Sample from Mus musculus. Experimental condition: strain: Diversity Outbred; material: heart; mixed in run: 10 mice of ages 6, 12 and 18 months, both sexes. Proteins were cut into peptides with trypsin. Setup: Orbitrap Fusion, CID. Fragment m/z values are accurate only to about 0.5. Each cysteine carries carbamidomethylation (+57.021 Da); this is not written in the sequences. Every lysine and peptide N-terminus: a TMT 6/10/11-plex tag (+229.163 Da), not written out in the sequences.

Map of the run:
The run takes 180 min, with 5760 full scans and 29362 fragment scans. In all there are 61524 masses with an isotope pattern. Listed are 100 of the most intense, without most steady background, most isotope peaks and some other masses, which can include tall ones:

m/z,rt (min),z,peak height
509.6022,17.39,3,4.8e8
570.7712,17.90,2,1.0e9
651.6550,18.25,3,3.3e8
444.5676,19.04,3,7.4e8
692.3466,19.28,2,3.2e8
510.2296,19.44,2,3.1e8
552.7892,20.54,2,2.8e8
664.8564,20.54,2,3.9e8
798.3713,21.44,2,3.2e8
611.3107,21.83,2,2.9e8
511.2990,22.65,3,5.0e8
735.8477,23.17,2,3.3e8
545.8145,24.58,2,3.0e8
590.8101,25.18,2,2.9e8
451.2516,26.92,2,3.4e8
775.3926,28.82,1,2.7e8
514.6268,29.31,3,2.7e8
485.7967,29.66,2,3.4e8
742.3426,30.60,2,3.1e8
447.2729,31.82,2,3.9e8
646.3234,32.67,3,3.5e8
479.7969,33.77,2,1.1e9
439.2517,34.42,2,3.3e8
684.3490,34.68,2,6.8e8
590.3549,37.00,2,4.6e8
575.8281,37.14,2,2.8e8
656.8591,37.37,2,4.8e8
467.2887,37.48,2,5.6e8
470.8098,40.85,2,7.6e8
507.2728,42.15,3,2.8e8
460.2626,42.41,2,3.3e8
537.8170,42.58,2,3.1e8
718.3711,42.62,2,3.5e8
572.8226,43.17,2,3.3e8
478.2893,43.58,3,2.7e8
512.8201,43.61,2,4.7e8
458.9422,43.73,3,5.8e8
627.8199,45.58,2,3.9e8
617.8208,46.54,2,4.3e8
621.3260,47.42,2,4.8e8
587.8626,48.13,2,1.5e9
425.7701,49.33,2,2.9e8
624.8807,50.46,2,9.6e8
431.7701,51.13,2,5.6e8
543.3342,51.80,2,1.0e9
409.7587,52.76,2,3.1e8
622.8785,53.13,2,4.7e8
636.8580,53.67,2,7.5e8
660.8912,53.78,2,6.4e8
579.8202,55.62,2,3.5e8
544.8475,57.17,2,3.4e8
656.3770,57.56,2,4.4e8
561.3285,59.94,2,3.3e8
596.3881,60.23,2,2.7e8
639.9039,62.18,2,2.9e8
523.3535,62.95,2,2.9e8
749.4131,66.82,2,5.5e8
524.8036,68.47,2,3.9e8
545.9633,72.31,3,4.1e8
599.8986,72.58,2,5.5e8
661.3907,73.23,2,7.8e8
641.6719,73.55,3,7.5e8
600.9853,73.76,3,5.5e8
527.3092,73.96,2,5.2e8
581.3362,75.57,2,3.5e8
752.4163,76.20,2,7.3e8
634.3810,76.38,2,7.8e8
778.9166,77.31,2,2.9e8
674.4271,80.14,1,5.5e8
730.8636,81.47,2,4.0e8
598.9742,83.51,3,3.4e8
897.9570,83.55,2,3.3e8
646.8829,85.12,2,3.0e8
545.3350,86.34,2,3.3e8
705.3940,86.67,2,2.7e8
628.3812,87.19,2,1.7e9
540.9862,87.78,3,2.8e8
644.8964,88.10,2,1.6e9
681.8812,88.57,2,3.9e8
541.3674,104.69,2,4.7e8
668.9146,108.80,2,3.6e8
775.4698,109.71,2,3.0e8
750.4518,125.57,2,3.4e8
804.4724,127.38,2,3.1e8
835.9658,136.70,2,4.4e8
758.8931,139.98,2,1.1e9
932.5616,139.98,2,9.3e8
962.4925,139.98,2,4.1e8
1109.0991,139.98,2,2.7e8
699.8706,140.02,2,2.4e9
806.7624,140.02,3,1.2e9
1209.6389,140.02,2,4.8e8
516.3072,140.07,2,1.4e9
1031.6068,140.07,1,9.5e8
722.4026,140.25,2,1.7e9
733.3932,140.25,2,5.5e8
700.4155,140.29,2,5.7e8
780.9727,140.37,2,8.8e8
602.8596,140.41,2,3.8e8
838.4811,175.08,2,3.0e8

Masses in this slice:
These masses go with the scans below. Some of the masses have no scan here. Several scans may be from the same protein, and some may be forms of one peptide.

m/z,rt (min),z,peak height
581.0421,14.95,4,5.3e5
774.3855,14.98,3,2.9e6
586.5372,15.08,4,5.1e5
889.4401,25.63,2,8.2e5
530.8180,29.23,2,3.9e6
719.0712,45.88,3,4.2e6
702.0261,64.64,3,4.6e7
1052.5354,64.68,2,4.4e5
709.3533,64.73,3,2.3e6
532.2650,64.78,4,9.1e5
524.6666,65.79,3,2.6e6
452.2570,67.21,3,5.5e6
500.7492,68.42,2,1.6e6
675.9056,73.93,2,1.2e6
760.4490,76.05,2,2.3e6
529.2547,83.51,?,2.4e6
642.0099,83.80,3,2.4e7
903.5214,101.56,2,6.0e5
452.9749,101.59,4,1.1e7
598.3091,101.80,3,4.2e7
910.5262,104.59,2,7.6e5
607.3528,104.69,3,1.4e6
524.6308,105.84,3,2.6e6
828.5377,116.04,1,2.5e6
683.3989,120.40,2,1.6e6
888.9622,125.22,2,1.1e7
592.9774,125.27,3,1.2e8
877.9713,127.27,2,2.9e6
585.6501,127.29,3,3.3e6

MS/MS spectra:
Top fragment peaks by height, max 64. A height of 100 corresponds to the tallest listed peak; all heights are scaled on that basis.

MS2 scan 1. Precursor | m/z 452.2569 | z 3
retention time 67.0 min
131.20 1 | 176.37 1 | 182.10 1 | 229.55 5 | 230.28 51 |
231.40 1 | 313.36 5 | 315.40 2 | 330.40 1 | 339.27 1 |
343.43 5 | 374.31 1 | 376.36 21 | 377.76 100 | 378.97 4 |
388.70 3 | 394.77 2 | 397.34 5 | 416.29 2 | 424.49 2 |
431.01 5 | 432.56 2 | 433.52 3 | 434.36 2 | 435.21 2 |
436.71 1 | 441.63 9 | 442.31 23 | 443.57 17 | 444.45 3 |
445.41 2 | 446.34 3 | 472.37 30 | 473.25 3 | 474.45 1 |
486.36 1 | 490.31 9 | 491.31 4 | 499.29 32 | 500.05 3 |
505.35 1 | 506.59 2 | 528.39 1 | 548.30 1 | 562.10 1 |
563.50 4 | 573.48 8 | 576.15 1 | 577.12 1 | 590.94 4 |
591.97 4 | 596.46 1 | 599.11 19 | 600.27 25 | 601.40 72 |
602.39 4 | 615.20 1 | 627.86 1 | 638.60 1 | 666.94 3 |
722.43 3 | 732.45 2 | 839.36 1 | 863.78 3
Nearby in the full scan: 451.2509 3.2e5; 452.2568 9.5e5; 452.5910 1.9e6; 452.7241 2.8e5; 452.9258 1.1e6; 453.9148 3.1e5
Fragment matches: no assignments
Hits: unidentified

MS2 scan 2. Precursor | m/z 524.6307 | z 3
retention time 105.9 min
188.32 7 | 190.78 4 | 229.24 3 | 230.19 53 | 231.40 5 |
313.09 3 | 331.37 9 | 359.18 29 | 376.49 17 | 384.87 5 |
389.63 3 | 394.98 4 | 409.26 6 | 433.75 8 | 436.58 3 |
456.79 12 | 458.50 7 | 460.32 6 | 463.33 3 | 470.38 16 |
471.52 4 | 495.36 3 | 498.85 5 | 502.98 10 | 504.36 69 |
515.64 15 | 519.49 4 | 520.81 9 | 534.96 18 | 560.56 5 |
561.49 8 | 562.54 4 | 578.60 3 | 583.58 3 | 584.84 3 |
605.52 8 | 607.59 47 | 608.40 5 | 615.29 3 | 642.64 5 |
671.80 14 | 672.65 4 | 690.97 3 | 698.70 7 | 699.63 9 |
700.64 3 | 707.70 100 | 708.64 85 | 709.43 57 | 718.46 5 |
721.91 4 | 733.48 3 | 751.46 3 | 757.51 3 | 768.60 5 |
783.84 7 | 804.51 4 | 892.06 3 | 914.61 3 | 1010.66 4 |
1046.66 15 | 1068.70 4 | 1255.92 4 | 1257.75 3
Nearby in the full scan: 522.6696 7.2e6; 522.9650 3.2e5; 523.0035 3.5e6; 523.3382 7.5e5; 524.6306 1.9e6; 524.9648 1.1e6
Fragment matches: 504.36 (y3) | 607.59 (y9++) | 359.18 (b1) | 534.96 (b7++) | 376.49 (y1) | 331.37 (a1) | 605.52 (b3) | 458.50 (b2) | 768.60 (y5) | 384.87 (y5++) | 804.51 (b5) | 1068.70 (b7) | 733.48 (b4)
Hits: {"EVFQALEAGK and a sodium ion in place of a proton (+21.982 Da), position not fixed by the fragments": 0.90}
Protein: Xin actin-binding repeat-containing protein 1 (Xirp1, O70373)

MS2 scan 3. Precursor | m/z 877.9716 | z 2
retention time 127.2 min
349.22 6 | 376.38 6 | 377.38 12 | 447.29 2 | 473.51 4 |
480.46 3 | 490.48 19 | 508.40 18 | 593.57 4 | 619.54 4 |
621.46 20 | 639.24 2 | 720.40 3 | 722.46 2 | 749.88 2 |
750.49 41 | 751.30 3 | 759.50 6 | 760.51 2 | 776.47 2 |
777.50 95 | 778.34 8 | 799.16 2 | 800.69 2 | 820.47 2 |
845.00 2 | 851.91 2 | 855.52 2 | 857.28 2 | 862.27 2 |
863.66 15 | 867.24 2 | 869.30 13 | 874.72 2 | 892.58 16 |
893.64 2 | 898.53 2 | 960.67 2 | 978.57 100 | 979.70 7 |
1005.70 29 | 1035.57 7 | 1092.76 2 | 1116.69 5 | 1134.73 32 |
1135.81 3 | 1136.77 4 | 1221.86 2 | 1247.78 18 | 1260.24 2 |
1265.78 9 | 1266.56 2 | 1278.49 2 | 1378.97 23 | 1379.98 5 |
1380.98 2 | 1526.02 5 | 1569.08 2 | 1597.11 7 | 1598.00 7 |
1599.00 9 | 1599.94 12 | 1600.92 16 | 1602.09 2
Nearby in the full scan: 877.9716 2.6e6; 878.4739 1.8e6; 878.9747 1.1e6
Fragment matches: 978.57 (b6) | 777.50 (y5) | 750.49 (b4) | 1134.73 (y8) | 1005.70 (y7) | 1378.97 (y10) | 621.46 (b3) | 490.48 (y2) | 508.40 (b2) | 1247.78 (y9) | 892.58 (y6) | 863.66 (b5) | 869.30 (parent-H2O++) | 377.38 (b1) | 1265.78 (b9) | 778.34 (y5 isotope) | 1035.57 (b7) | 979.70 (b6 isotope) | 376.38 (y1) | 349.22 (a1) | 759.50 (y5-H2O) | 1116.69 (y8-H2O) | 1379.98 (y10 isotope) | 593.57 (a3) | 619.54 (y3) | 1136.77 (b8) | 473.51 (y2-NH3) | 751.30 (b4 isotope) | 1135.81 (y8 isotope) | 720.40 (y4) | 480.46 (a2) | 960.67 (b6-H2O) | 893.64 (y6 isotope)
Hits: {"FMIELDGTENK": 0.99}
Protein: Beta-enolase (Eno3, P21550)

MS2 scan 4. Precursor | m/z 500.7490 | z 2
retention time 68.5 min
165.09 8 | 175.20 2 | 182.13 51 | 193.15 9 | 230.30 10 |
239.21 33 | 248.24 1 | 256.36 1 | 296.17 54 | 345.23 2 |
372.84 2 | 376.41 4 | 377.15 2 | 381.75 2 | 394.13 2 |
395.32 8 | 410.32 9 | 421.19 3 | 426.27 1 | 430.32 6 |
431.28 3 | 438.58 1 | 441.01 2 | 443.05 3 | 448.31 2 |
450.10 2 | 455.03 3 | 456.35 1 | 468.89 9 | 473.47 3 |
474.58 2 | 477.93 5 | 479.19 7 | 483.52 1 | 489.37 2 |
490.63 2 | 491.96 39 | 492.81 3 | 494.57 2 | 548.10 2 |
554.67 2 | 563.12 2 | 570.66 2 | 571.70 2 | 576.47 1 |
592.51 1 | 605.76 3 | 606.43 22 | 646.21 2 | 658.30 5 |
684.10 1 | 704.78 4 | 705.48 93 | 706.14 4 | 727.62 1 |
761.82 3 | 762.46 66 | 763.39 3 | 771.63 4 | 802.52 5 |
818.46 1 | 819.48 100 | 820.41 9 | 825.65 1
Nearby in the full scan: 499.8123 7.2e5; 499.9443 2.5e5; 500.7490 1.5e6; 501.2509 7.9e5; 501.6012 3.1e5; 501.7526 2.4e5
Fragment matches: 819.48 (b6) | 705.48 (b4) | 762.46 (b5) | 296.17 (y3) | 182.13 (y1) | 491.96 (parent-H2O++) | 239.21 (y2) | 606.43 (b3) | 820.41 (b6 isotope) | 165.09 (y1-NH3) | 395.32 (y4) | 802.52 (b6-NH3) | 763.39 (b5 isotope) | 345.23 (b1)
Hits: {"DFNVGGY": 0.99}
Protein: Glycogen phosphorylase, muscle form (Pygm, Q9WUB3)

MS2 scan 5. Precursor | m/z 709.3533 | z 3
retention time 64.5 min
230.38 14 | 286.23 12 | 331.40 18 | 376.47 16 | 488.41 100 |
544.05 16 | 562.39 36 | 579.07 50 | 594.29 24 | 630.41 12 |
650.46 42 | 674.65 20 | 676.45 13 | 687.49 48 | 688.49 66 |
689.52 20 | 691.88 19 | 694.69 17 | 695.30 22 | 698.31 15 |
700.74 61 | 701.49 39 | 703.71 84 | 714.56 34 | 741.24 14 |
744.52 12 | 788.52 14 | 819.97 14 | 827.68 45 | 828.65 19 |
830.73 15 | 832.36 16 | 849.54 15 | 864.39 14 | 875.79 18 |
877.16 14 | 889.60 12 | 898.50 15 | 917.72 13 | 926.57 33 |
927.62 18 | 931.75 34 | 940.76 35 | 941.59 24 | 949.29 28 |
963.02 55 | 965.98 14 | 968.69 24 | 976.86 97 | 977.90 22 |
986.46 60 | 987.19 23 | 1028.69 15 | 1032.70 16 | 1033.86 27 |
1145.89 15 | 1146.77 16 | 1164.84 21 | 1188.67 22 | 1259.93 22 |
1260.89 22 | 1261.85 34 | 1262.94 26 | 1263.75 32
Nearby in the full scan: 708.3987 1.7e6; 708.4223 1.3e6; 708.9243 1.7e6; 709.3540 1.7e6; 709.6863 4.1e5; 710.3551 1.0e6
Fragment matches: 488.41 (y4) | 976.86 (b15++) | 703.71 (parent-H2O+++) | 701.49 (y12++) | 562.39 (b3) | 940.76 (b6) | 594.29 (y10++) | 941.59 (b6 isotope) | 331.40 (b1) | 849.54 (y7) | 898.50 (y15++) | 819.97 (b12++) | 286.23 (y2-H2O) | 744.52 (b11++) | 630.41 (b9-H2O++)
Hits: {"TCAYTNHTVLPEALER with a sodium ion in place of a proton (+21.982 Da) (unlocalised)": 0.90}
Protein: Glycogen phosphorylase, muscle form (Pygm, Q9WUB3) (or a close relative)

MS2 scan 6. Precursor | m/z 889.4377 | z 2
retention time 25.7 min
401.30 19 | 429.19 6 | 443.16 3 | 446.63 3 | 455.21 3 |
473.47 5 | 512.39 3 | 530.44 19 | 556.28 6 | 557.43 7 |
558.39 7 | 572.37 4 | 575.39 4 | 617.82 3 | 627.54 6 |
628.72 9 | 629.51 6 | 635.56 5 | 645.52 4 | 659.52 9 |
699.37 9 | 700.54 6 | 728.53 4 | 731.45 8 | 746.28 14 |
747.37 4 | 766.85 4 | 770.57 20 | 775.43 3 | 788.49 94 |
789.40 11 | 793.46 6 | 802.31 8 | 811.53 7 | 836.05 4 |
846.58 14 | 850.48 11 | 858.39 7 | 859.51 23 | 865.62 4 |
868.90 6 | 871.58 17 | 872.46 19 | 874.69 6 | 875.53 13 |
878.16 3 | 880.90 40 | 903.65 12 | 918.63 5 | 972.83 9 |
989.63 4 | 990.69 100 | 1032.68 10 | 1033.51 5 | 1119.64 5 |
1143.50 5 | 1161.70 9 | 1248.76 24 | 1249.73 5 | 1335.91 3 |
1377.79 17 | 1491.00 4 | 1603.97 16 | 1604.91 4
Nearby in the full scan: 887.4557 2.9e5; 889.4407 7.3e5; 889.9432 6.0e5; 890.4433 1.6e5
Fragment matches: 990.69 (b7) | 788.49 (y6) | 880.90 (parent-H2O++) | 1248.76 (b9) | 770.57 (y6-H2O) | 401.30 (y3) | 530.44 (y4) | 1377.79 (b10) | 1603.97 (b12) | 746.28 (b11++ or b5) | 875.53 (b6) | 903.65 (y7) | 789.40 (y6 isotope) | 1032.68 (y8) | 659.52 (y5) | 1161.70 (y9) | 731.45 (y12++) | 1119.64 (b8) | 1033.51 (y8 isotope) | 1249.73 (b9 isotope) | 1491.00 (b11) | 728.53 (b5-H2O) | 1604.91 (b12 isotope) | 512.39 (y4-H2O)
Hits: {"SSGREEDEEELLR": 0.99}
Protein: Actin-binding LIM protein 1 (Ablim1, Q8K4G5)

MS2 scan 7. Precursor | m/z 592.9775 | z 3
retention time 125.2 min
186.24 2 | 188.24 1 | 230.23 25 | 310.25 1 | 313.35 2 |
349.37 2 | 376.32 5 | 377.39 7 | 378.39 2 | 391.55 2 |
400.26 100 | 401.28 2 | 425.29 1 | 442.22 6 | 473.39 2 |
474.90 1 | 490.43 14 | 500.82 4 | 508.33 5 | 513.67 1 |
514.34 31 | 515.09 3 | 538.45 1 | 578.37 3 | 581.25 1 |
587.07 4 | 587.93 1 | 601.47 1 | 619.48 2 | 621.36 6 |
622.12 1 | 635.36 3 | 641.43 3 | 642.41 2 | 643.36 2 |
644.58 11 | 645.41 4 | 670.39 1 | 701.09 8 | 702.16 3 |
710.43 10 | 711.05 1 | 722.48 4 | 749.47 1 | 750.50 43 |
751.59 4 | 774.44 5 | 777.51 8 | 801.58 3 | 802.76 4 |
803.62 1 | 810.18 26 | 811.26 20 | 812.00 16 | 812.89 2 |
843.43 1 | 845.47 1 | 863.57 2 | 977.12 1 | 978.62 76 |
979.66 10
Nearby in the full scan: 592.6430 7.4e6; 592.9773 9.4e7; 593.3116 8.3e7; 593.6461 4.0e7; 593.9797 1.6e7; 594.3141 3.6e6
Compared with scan 3, this peptide measures about 21.98 Da heavier. The peaks in common include that scan's b1, b2, b3, b4, b5, y1, y2 and y5.
Fragment matches: 750.50 (b4) | 514.34 (y7++) | 490.43 (y2) | 644.58 (b9++) | 777.51 (y5) | 701.09 (y10++) | 377.39 (b1) | 621.36 (b3) | 376.32 (y1) | 508.33 (b2) | 500.82 (b6++) | 722.48 (a4) | 751.59 (b4 isotope) | 587.07 (parent-H2O+++) | 473.39 (y2-NH3) | 863.57 (b5)
Hits: {"FMIELDGTENK + a sodium ion in place of a proton (+21.982 Da) (site open)": 0.90}
Protein: Beta-enolase (Eno3, P21550)

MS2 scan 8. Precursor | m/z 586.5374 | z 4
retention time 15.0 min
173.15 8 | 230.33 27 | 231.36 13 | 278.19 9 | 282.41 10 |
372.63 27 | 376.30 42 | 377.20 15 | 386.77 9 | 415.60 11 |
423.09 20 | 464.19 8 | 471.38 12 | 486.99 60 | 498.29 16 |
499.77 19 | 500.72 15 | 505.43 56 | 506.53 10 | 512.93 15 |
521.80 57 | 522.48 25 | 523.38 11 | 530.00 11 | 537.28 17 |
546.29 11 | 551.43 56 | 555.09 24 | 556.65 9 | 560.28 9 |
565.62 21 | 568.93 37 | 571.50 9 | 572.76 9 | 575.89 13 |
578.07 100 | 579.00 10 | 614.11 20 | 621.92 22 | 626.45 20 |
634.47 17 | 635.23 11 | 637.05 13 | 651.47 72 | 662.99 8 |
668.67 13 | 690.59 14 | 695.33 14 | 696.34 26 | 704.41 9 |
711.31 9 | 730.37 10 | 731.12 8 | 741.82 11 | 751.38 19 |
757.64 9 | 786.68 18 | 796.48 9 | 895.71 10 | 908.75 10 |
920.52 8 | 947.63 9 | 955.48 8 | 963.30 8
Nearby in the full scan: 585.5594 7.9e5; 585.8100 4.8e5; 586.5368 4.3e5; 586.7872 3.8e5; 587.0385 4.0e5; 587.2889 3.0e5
Fragment matches: 651.47 (b9++) | 486.99 (b6++) | 521.80 (y7++) | 551.43 (b7++) | 505.43 (y2) | 376.30 (y1) | 621.92 (y9++) | 786.68 (y12++) | 498.29 (b2-NH3) | 377.20 (y1 isotope) | 471.38 (y6++) | 506.53 (y2 isotope) | 386.77 (b4++) | 955.48 (b6-NH3)
Hits: {"REQEAEEAETPSTEEK with a sodium ion in place of a proton (+21.982 Da) (unlocalised)": 0.90}
Protein: m7GpppX diphosphatase (Dcps, Q9DAR7)

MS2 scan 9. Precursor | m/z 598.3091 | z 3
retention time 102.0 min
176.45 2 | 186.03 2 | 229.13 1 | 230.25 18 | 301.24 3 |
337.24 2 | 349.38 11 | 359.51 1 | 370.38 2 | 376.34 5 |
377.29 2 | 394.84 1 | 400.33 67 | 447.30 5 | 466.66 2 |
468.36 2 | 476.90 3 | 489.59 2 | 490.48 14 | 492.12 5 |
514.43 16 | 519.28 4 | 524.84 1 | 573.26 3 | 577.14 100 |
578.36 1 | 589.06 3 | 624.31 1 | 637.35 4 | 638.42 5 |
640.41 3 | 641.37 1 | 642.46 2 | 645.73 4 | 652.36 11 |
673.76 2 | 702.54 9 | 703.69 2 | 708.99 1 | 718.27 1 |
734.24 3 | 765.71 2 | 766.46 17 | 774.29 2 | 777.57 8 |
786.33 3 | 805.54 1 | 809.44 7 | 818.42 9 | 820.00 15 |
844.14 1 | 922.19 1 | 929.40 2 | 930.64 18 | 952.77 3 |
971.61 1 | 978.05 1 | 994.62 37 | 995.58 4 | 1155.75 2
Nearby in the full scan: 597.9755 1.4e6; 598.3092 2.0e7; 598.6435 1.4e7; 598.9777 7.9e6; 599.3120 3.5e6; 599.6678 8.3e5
Relative to scan 7, the neutral mass is about 15.99 Da heavier. The peaks in common include that scan's y1, y2 and y7++. Moved by the same mass, divided by the ion's charge: scan 7's b3 to 637.35, b4 to 766.46, b9++ to 652.36.
Fragment matches: 577.14 (b8++) | 400.33 (y5++) | 994.62 (b6) | 766.46 (b4) | 514.43 (y7++) | 490.48 (y2) | 349.38 (a1) | 652.36 (b9++) | 376.34 (y1) | 995.58 (b6 isotope) | 637.35 (b3)
Hits: {"FM(+15.99)IELDGTENK and a sodium ion in place of a proton (+21.982 Da), position not fixed by the fragments": 0.90}
Protein: Beta-enolase (Eno3, P21550)

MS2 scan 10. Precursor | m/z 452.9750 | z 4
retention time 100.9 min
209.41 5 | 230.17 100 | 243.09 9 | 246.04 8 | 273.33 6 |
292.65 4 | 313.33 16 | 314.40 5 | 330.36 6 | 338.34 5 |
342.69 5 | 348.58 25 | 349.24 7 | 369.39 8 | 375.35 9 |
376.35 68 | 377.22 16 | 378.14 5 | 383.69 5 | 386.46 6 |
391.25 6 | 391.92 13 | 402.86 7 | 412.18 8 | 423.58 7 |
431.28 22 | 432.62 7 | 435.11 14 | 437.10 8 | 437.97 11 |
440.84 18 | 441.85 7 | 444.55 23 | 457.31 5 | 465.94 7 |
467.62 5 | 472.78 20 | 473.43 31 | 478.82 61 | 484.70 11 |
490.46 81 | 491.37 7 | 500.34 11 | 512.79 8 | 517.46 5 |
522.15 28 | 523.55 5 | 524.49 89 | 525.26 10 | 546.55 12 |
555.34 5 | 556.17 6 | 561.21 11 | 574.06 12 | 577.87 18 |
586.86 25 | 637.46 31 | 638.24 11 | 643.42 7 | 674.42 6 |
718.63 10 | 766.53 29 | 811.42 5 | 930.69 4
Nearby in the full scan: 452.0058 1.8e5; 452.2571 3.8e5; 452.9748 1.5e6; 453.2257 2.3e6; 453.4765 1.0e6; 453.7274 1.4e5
Relative to scan 9, this peptide measures about 15.97 Da heavier. Shared peaks include scan 9's b3, b4, y1 and y2. Shifted by that mass, divided by the ion's charge: scan 9's y7++ to 522.15.
Fragment matches: 524.49 (b2) | 490.46 (y2) | 376.35 (y1) | 637.46 (b3) | 473.43 (y2-NH3) | 766.53 (b4) | 522.15 (y7++) | 586.86 (y8++) | 577.87 (y8-H2O++) | 377.22 (y1 isotope) | 491.37 (y2 isotope) | 465.94 (y6++) | 643.42 (y9++)
Hits: {"FM(+15.99)IELDGTENK and a calcium ion in place of two protons (+37.947 Da), position not fixed by the fragments": 0.90}
Protein: Beta-enolase (Eno3, P21550)

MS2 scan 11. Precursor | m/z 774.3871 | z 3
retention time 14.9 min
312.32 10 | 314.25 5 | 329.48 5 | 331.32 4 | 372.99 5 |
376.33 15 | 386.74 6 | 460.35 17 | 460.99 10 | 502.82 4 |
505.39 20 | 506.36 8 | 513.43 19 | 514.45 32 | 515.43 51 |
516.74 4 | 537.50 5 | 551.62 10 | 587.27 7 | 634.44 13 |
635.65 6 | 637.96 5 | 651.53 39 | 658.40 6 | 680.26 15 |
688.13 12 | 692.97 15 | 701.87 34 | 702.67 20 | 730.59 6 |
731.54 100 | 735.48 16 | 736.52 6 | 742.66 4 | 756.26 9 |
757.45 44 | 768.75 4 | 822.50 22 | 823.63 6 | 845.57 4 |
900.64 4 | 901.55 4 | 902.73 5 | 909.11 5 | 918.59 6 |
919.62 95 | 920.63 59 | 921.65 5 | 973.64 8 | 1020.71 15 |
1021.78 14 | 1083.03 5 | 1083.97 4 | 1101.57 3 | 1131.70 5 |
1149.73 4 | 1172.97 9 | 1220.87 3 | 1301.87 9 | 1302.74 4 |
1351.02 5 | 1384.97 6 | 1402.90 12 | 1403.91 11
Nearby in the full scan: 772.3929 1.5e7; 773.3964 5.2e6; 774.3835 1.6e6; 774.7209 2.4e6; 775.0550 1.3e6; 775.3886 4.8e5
Against scan 8, this peptide measures about 21.98 Da lighter. The peaks in common include scan 8's b4++, b7++, b9++, y1 and y2. Moved by the same mass, divided by the ion's charge: that scan's y6++ to 460.35.
Fragment matches: 919.62 (y6) | 920.63 (y6 isotope) | 515.43 (b2) | 651.53 (b9++) | 701.87 (b10++) | 822.50 (y5) | 505.39 (y2) | 460.35 (y6++) | 735.48 (y4) | 1020.71 (y7) | 376.33 (y1) | 692.97 (b10-H2O++) | 634.44 (y3) | 551.62 (b7++) | 973.64 (b15++) | 506.36 (y2 isotope) | 736.52 (y4 isotope) | 823.63 (y5 isotope) | 386.74 (b4++) | 909.11 (b14++) | 1149.73 (y8) | 1101.57 (b7)
Hits: {"REQEAEEAETPSTEEK": 0.99}
Protein: m7GpppX diphosphatase (Dcps, Q9DAR7)

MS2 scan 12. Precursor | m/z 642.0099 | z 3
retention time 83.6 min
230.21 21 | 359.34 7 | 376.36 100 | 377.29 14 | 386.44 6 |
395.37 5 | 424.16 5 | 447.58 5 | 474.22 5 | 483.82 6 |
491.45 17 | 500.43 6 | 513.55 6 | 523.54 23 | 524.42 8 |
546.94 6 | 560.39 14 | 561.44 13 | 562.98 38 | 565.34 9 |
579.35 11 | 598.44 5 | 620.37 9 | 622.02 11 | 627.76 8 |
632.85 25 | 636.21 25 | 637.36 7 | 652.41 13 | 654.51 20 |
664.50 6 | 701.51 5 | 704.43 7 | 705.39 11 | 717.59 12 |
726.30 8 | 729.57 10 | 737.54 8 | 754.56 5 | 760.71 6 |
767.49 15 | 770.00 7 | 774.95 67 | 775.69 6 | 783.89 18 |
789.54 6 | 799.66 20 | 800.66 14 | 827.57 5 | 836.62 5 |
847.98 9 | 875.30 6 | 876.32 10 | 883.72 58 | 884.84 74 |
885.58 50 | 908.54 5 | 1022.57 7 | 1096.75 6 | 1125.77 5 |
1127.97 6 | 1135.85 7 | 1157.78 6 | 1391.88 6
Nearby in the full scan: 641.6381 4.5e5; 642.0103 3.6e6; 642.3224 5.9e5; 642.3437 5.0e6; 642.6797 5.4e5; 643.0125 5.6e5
Fragment matches: 376.36 (y1) | 774.95 (b13++) | 885.58 (b8) | 636.21 (parent-H2O+++) | 377.29 (y1 isotope) | 729.57 (b6) | 359.34 (y1-NH3) | 1022.57 (y6-NH3) | 770.00 (y12++) | 789.54 (y4) | 500.43 (b3) | 1096.75 (y7) | 395.37 (y4++) | 598.44 (y8++)
Hits: {"GVNTGAVGSYIYDK, carrying a sodium ion in place of a proton (+21.982 Da) at an undetermined site": 0.90}
Protein: Cysteine-rich protein 2 (Crip2, Q9DCT8)

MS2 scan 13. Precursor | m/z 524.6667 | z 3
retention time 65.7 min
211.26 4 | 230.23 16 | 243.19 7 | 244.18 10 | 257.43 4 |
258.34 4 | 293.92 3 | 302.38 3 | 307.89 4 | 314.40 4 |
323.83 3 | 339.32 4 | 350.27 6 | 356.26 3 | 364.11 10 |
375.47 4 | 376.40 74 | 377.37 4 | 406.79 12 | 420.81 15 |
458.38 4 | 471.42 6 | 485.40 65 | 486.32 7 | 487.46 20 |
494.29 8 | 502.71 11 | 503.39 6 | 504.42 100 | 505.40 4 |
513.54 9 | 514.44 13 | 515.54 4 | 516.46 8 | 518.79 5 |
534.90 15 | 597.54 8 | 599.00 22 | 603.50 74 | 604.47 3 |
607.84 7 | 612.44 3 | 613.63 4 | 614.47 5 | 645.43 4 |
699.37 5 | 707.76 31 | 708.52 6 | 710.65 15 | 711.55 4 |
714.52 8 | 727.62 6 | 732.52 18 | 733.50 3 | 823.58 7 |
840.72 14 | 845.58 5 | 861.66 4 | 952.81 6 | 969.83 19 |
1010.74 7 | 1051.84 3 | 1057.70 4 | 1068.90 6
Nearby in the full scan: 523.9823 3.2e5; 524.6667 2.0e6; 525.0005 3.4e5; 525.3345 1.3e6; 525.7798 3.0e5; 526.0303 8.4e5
Fragment matches: 376.40 (y1) | 599.00 (b8++) | 487.46 (y2-H2O) | 732.52 (y4) | 420.81 (b5++) | 840.72 (b5) | 364.11 (b4++) | 597.54 (b3-NH3) | 727.62 (b4) | 845.58 (y5) | 377.37 (y1 isotope) | 733.50 (y4 isotope)
Hits: {"DRLILINEK": 0.90}
Protein: Protein KIBRA (Wwc1, Q5SXA9)

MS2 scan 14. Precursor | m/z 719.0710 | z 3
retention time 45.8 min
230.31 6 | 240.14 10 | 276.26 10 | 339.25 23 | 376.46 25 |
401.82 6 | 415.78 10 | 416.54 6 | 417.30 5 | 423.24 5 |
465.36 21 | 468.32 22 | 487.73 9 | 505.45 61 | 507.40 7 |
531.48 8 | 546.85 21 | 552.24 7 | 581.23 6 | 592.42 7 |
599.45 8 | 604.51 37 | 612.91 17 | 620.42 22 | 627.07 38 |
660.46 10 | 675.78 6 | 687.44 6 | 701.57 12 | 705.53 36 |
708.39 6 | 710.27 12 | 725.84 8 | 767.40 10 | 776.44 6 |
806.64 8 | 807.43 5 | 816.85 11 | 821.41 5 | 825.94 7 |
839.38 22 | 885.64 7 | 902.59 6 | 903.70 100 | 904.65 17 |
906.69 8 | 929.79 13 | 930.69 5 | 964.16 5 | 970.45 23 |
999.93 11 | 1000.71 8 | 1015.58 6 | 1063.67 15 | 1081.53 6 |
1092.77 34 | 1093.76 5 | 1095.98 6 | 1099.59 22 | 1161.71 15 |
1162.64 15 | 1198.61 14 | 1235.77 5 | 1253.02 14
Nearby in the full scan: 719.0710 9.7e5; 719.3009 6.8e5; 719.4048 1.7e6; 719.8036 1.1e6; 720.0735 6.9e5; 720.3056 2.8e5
Fragment matches: 903.70 (y6) | 505.45 (y2) | 627.07 (b6++) | 604.51 (y3) | 705.53 (y4) | 1092.77 (b5) | 376.46 (y1) | 465.36 (b4++) | 546.85 (b5++) | 904.65 (y6 isotope) | 1063.67 (y7) | 929.79 (b4) | 701.57 (b2) | 415.78 (b3++) | 806.64 (y5) | 885.64 (y6-H2O) | 687.44 (y4-H2O) | 675.78 (b7++) | 1235.77 (b6-NH3) | 930.69 (b4 isotope) | 1093.76 (b5 isotope)
Hits: {"KNEVYCPTTVEK": 0.99}
Protein: Isoform 3 of Titin (Ttn, A2ASS6-3)

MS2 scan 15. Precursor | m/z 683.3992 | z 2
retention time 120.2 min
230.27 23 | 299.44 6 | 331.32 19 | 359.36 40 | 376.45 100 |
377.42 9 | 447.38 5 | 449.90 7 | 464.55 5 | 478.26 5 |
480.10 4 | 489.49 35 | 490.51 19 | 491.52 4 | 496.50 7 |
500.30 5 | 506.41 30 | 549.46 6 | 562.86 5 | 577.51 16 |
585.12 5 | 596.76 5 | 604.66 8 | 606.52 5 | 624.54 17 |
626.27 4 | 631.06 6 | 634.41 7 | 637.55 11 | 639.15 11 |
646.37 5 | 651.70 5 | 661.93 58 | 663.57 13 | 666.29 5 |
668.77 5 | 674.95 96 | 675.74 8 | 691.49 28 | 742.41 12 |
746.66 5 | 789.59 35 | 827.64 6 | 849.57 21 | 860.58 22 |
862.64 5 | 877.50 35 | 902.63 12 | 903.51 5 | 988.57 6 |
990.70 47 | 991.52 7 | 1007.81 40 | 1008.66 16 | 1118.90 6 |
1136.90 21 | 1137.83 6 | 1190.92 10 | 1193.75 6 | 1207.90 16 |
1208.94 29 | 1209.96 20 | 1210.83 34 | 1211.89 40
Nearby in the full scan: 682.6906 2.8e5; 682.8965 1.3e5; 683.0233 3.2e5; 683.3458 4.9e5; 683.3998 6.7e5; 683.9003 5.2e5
Fragment matches: 376.45 (y1) | 990.70 (b6) | 359.36 (b1) | 1007.81 (y6) | 789.59 (y4) | 489.49 (y2) | 877.50 (b5) | 506.41 (b2) | 691.49 (b4) | 860.58 (y5 or b5-NH3) | 849.57 (a5) | 331.32 (a1) | 1008.66 (y6 isotope) | 577.51 (b3) | 663.57 (a4) | 377.42 (y1 isotope) | 991.52 (b6 isotope) | 549.46 (a3) | 478.26 (a2)
Hits: {"EFANWLK": 0.99}
Protein: Urea transporter 1 (Slc14a1, Q8VHL0)

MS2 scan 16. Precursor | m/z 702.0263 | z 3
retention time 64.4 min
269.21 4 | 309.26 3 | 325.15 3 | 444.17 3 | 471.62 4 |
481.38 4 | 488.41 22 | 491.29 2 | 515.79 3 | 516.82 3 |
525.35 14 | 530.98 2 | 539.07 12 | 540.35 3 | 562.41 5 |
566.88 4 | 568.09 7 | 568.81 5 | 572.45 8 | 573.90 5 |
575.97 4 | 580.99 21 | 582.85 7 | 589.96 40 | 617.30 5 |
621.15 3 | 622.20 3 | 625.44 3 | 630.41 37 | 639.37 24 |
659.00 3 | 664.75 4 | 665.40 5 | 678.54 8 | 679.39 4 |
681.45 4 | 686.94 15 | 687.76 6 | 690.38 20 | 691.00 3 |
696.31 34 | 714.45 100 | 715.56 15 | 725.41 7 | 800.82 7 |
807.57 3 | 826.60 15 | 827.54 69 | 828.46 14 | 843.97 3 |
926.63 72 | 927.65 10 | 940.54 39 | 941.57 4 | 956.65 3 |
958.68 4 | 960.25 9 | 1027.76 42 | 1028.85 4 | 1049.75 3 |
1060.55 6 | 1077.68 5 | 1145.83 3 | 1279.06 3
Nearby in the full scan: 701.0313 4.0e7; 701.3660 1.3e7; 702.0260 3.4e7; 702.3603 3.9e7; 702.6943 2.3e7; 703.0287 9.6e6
Against scan 5, this peptide measures about 21.98 Da lighter. The peaks in common include scan 5's b3, b6 and y4. Moved by the same mass, divided by the ion's charge: that scan's y7 to 827.54, y10++ to 582.85, y12++ to 690.38.
Fragment matches: 714.45 (y6) | 926.63 (y8) | 827.54 (y7) | 1027.76 (y9) | 589.96 (b8++) | 940.54 (b6) | 630.41 (b9-H2O++) | 639.37 (b9++) | 488.41 (y4) | 580.99 (b8-H2O++) | 690.38 (y12++) | 715.56 (y6 isotope) | 826.60 (b5) | 686.94 (b10-H2O++) | 828.46 (y7 isotope) | 539.07 (y14+++ or b7++) | 927.65 (y8 isotope) | 725.41 (b4) | 582.85 (y10++) | 1060.55 (b7-NH3) | 1077.68 (b7) | 562.41 (b3) | 1028.85 (y9 isotope) | 941.57 (b6 isotope) | 309.26 (y5++) | 807.57 (y14++) | 491.29 (b2)
Hits: {"TCAYTNHTVLPEALER": 0.99}
Protein: Glycogen phosphorylase, muscle form (Pygm, Q9WUB3) (or a close relative)

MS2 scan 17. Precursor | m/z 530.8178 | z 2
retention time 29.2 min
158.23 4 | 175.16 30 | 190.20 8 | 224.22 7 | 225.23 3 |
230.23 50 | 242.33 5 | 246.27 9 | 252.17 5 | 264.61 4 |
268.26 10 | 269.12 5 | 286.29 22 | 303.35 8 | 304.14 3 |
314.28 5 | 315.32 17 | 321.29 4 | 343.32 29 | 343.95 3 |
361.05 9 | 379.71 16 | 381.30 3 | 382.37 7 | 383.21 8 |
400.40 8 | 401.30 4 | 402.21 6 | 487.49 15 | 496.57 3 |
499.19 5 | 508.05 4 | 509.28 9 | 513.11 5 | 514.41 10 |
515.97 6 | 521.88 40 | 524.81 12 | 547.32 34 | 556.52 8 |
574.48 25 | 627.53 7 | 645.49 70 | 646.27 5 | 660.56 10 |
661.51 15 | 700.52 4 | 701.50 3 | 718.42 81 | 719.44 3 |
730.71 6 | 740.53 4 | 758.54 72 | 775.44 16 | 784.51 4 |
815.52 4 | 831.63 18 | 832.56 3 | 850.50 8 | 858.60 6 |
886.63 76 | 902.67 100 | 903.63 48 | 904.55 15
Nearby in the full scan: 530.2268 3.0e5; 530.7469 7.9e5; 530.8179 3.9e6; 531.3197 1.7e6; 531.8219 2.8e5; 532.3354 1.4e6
Fragment matches: 718.42 (y7) | 886.63 (b7) | 758.54 (b6) | 645.49 (b5) | 521.88 (parent-H2O++) | 175.16 (y1) | 343.32 (b1) | 574.48 (y5 or b4) | 286.29 (y2-NH3) | 315.32 (a1) | 661.51 (y6) | 487.49 (b3 or y4) | 556.52 (b4-H2O or y5-H2O) | 400.40 (b2) | 303.35 (y2) | 382.37 (b2-H2O) | 627.53 (b5-H2O) | 858.60 (a7) | 740.53 (b6-H2O) | 158.23 (y1-NH3) | 700.52 (y7-H2O) | 719.44 (y7 isotope)
Hits: {"LGSSALQR": 0.99}
Protein: NADH-ubiquinone oxidoreductase 75 kDa subunit, mitochondrial (Ndufs1, Q91VD9)

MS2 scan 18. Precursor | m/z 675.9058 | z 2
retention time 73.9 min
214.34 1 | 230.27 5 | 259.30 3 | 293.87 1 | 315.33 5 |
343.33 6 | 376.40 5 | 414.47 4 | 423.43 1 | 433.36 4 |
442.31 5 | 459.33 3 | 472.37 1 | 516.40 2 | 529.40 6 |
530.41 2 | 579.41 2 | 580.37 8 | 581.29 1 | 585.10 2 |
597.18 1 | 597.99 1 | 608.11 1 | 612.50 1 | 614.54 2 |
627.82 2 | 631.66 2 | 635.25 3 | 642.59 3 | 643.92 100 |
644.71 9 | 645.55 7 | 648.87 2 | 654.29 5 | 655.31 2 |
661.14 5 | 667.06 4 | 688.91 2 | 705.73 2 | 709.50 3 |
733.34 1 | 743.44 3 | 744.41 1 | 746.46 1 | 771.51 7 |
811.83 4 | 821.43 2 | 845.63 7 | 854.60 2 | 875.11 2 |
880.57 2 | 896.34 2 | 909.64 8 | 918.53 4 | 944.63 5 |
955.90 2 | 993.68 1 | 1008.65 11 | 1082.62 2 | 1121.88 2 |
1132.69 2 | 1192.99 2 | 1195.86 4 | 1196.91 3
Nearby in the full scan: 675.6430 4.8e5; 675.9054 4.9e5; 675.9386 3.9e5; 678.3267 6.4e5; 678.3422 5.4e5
Fragment matches: 1008.65 (y7) | 909.64 (y6) | 580.37 (y3) | 771.51 (b5) | 529.40 (b3) | 343.33 (b1) | 376.40 (y1) | 315.33 (a1) | 442.31 (b2) | 433.36 (y2) | 918.53 (b6) | 414.47 (a2) | 667.06 (parent-H2O++) | 709.50 (y4) | 642.59 (b4) | 614.54 (a4) | 530.41 (b3 isotope) | 581.29 (y3 isotope)
Hits: {"LVSLEM(+15.99)GK": 0.99}
Protein: Alpha-aminoadipic semialdehyde dehydrogenase (Aldh7a1, Q9DBF1)

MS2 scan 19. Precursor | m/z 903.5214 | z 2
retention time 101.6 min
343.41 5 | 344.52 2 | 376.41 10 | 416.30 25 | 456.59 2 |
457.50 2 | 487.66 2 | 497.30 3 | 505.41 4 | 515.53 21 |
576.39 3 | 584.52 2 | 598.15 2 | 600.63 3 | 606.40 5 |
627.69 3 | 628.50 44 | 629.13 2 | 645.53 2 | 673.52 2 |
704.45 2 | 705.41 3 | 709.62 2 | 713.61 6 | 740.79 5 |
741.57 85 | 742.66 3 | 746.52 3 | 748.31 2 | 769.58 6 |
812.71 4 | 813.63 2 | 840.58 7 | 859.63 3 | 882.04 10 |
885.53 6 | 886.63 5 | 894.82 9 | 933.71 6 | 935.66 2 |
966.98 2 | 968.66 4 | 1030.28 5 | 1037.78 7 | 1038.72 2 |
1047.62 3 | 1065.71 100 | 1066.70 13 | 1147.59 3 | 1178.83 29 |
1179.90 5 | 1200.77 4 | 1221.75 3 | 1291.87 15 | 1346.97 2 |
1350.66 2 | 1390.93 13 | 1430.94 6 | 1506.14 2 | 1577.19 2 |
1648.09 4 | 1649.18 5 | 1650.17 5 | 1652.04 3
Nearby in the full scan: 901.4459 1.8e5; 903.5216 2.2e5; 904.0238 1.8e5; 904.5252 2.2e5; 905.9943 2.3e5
Fragment matches: 1065.71 (y8) | 741.57 (b5) | 628.50 (b4) | 1178.83 (y9) | 416.30 (b2) | 515.53 (b3) | 1291.87 (y10) | 1066.70 (y8 isotope) | 1390.93 (y11) | 376.41 (y1) | 894.82 (parent-H2O++) | 840.58 (y5) | 1037.78 (b9) | 713.61 (a5) | 769.58 (y4) | 1430.94 (b12) | 606.40 (y3) | 1179.90 (y9 isotope) | 968.66 (y7) | 505.41 (y2) | 1200.77 (b10) | 742.66 (b5 isotope) | 1047.62 (y8-H2O) | 600.63 (a4) | 1038.72 (b9 isotope)
Hits: {"ADVILPGAAYTEK": 0.99}
Protein: NADH-ubiquinone oxidoreductase 75 kDa subunit, mitochondrial (Ndufs1, Q91VD9)

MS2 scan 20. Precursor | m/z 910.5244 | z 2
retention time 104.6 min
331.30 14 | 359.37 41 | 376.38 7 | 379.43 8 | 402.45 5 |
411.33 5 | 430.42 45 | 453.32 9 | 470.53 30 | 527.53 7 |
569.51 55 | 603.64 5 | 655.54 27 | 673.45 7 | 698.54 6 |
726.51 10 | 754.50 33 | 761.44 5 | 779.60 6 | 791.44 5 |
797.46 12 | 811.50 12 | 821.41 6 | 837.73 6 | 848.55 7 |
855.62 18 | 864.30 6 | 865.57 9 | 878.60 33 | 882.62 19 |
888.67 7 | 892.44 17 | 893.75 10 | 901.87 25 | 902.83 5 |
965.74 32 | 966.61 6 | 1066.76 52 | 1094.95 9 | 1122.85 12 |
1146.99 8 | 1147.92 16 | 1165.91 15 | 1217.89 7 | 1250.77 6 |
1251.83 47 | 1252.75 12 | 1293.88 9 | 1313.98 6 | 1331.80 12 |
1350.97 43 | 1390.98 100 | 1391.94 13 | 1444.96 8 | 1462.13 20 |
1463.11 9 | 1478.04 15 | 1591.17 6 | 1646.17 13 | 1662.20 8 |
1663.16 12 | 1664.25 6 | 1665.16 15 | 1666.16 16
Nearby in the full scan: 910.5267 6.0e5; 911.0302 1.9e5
Fragment matches: 1390.98 (y13) | 569.51 (y5) | 1066.76 (y10) | 1251.83 (b10) | 430.42 (b2) | 1350.97 (b11) | 359.37 (b1) | 754.50 (b5) | 965.74 (y9) | 470.53 (y4) | 655.54 (b4) | 901.87 (parent-H2O++) | 1462.13 (y14) | 855.62 (b6) | 1147.92 (y11-H2O) | 1165.91 (y11) | 331.30 (a1) | 1391.94 (y13 isotope) | 1646.17 (b14) | 1122.85 (b9) | 1252.75 (b10 isotope) | 726.51 (a5) | 1463.11 (y14 isotope) | 1293.88 (y12) | 1444.96 (y14-NH3) | 527.53 (b3) | 966.61 (y9 isotope) | 837.73 (b6-H2O) | 698.54 (y6) | 402.45 (a2)
Hits: {"EAPQVTGPIEVPVVR": 0.99}
Protein: Cysteine-rich protein 2 (Crip2, Q9DCT8)

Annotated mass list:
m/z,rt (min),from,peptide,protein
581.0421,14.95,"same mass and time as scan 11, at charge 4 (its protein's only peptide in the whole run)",REQEAEEAETPSTEEK,Dcps (rests on one peptide)
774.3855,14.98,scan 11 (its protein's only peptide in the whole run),REQEAEEAETPSTEEK,Dcps (rests on one peptide)
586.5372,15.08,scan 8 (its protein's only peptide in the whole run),REQEAEEAETPSTEEK with a sodium ion in place of a proton (+21.982 Da) (unlocalised),Dcps (rests on one peptide)
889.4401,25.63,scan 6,SSGREEDEEELLR,Ablim1
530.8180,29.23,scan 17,LGSSALQR,Ndufs1
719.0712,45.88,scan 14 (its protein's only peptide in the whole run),KNEVYCPTTVEK,Ttn (rests on one peptide)
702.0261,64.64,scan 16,TCAYTNHTVLPEALER,Pygm (or a close relative)
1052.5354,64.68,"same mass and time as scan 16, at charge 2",TCAYTNHTVLPEALER,Pygm (or a close relative)
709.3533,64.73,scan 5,"TCAYTNHTVLPEALER and a sodium ion in place of a proton (+21.982 Da), position not fixed by the fragments",Pygm (or a close relative)
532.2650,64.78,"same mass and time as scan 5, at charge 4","TCAYTNHTVLPEALER, carrying a sodium ion in place of a proton (+21.982 Da) at an undetermined site",Pygm (or a close relative)
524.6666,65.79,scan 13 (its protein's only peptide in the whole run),DRLILINEK,Wwc1 (rests on one peptide)
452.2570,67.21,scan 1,unassigned,-
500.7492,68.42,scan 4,DFNVGGY,Pygm
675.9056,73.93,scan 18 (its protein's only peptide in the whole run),LVSLEM(+15.99)GK,Aldh7a1 (rests on one peptide)
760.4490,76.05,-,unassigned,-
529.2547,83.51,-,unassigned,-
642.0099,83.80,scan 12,GVNTGAVGSYIYDK with a sodium ion in place of a proton (+21.982 Da) (unlocalised),Crip2
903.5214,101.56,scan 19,ADVILPGAAYTEK,Ndufs1
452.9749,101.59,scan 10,FM(+15.99)IELDGTENK with a calcium ion in place of two protons (+37.947 Da) (unlocalised),Eno3
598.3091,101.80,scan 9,FM(+15.99)IELDGTENK with a sodium ion in place of a proton (+21.982 Da); the site is not settled,Eno3
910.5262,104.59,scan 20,EAPQVTGPIEVPVVR,Crip2
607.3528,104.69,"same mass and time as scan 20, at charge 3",EAPQVTGPIEVPVVR,Crip2
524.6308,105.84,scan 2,"EVFQALEAGK and a sodium ion in place of a proton (+21.982 Da), position not fixed by the fragments",Xirp1
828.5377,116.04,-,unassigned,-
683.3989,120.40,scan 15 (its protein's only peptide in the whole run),EFANWLK,Slc14a1 (rests on one peptide)
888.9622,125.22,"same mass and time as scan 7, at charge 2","FMIELDGTENK plus a sodium ion in place of a proton (+21.982 Da), site not determined",Eno3
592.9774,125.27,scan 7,"FMIELDGTENK, carrying a sodium ion in place of a proton (+21.982 Da) at an undetermined site",Eno3
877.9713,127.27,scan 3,FMIELDGTENK,Eno3
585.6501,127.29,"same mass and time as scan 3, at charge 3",FMIELDGTENK,Eno3

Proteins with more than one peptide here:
- Scans 4, 5 and 16: 2 peptides of Glycogen phosphorylase, muscle form (Pygm, Q9WUB3). These scans cover residues 257-263 and 372-387 of its 842 residues. 1 of the peptides could also come from a close relative.
- Scans 12 and 20: 2 peptides of Cysteine-rich protein 2 (Crip2, Q9DCT8). These scans cover residues 83-97 and 187-200 of its 208 residues.
- Scans 17 and 19: 2 peptides of NADH-ubiquinone oxidoreductase 75 kDa subunit, mitochondrial (Ndufs1, Q91VD9). These scans cover residues 476-483 and 580-592 of its 727 residues.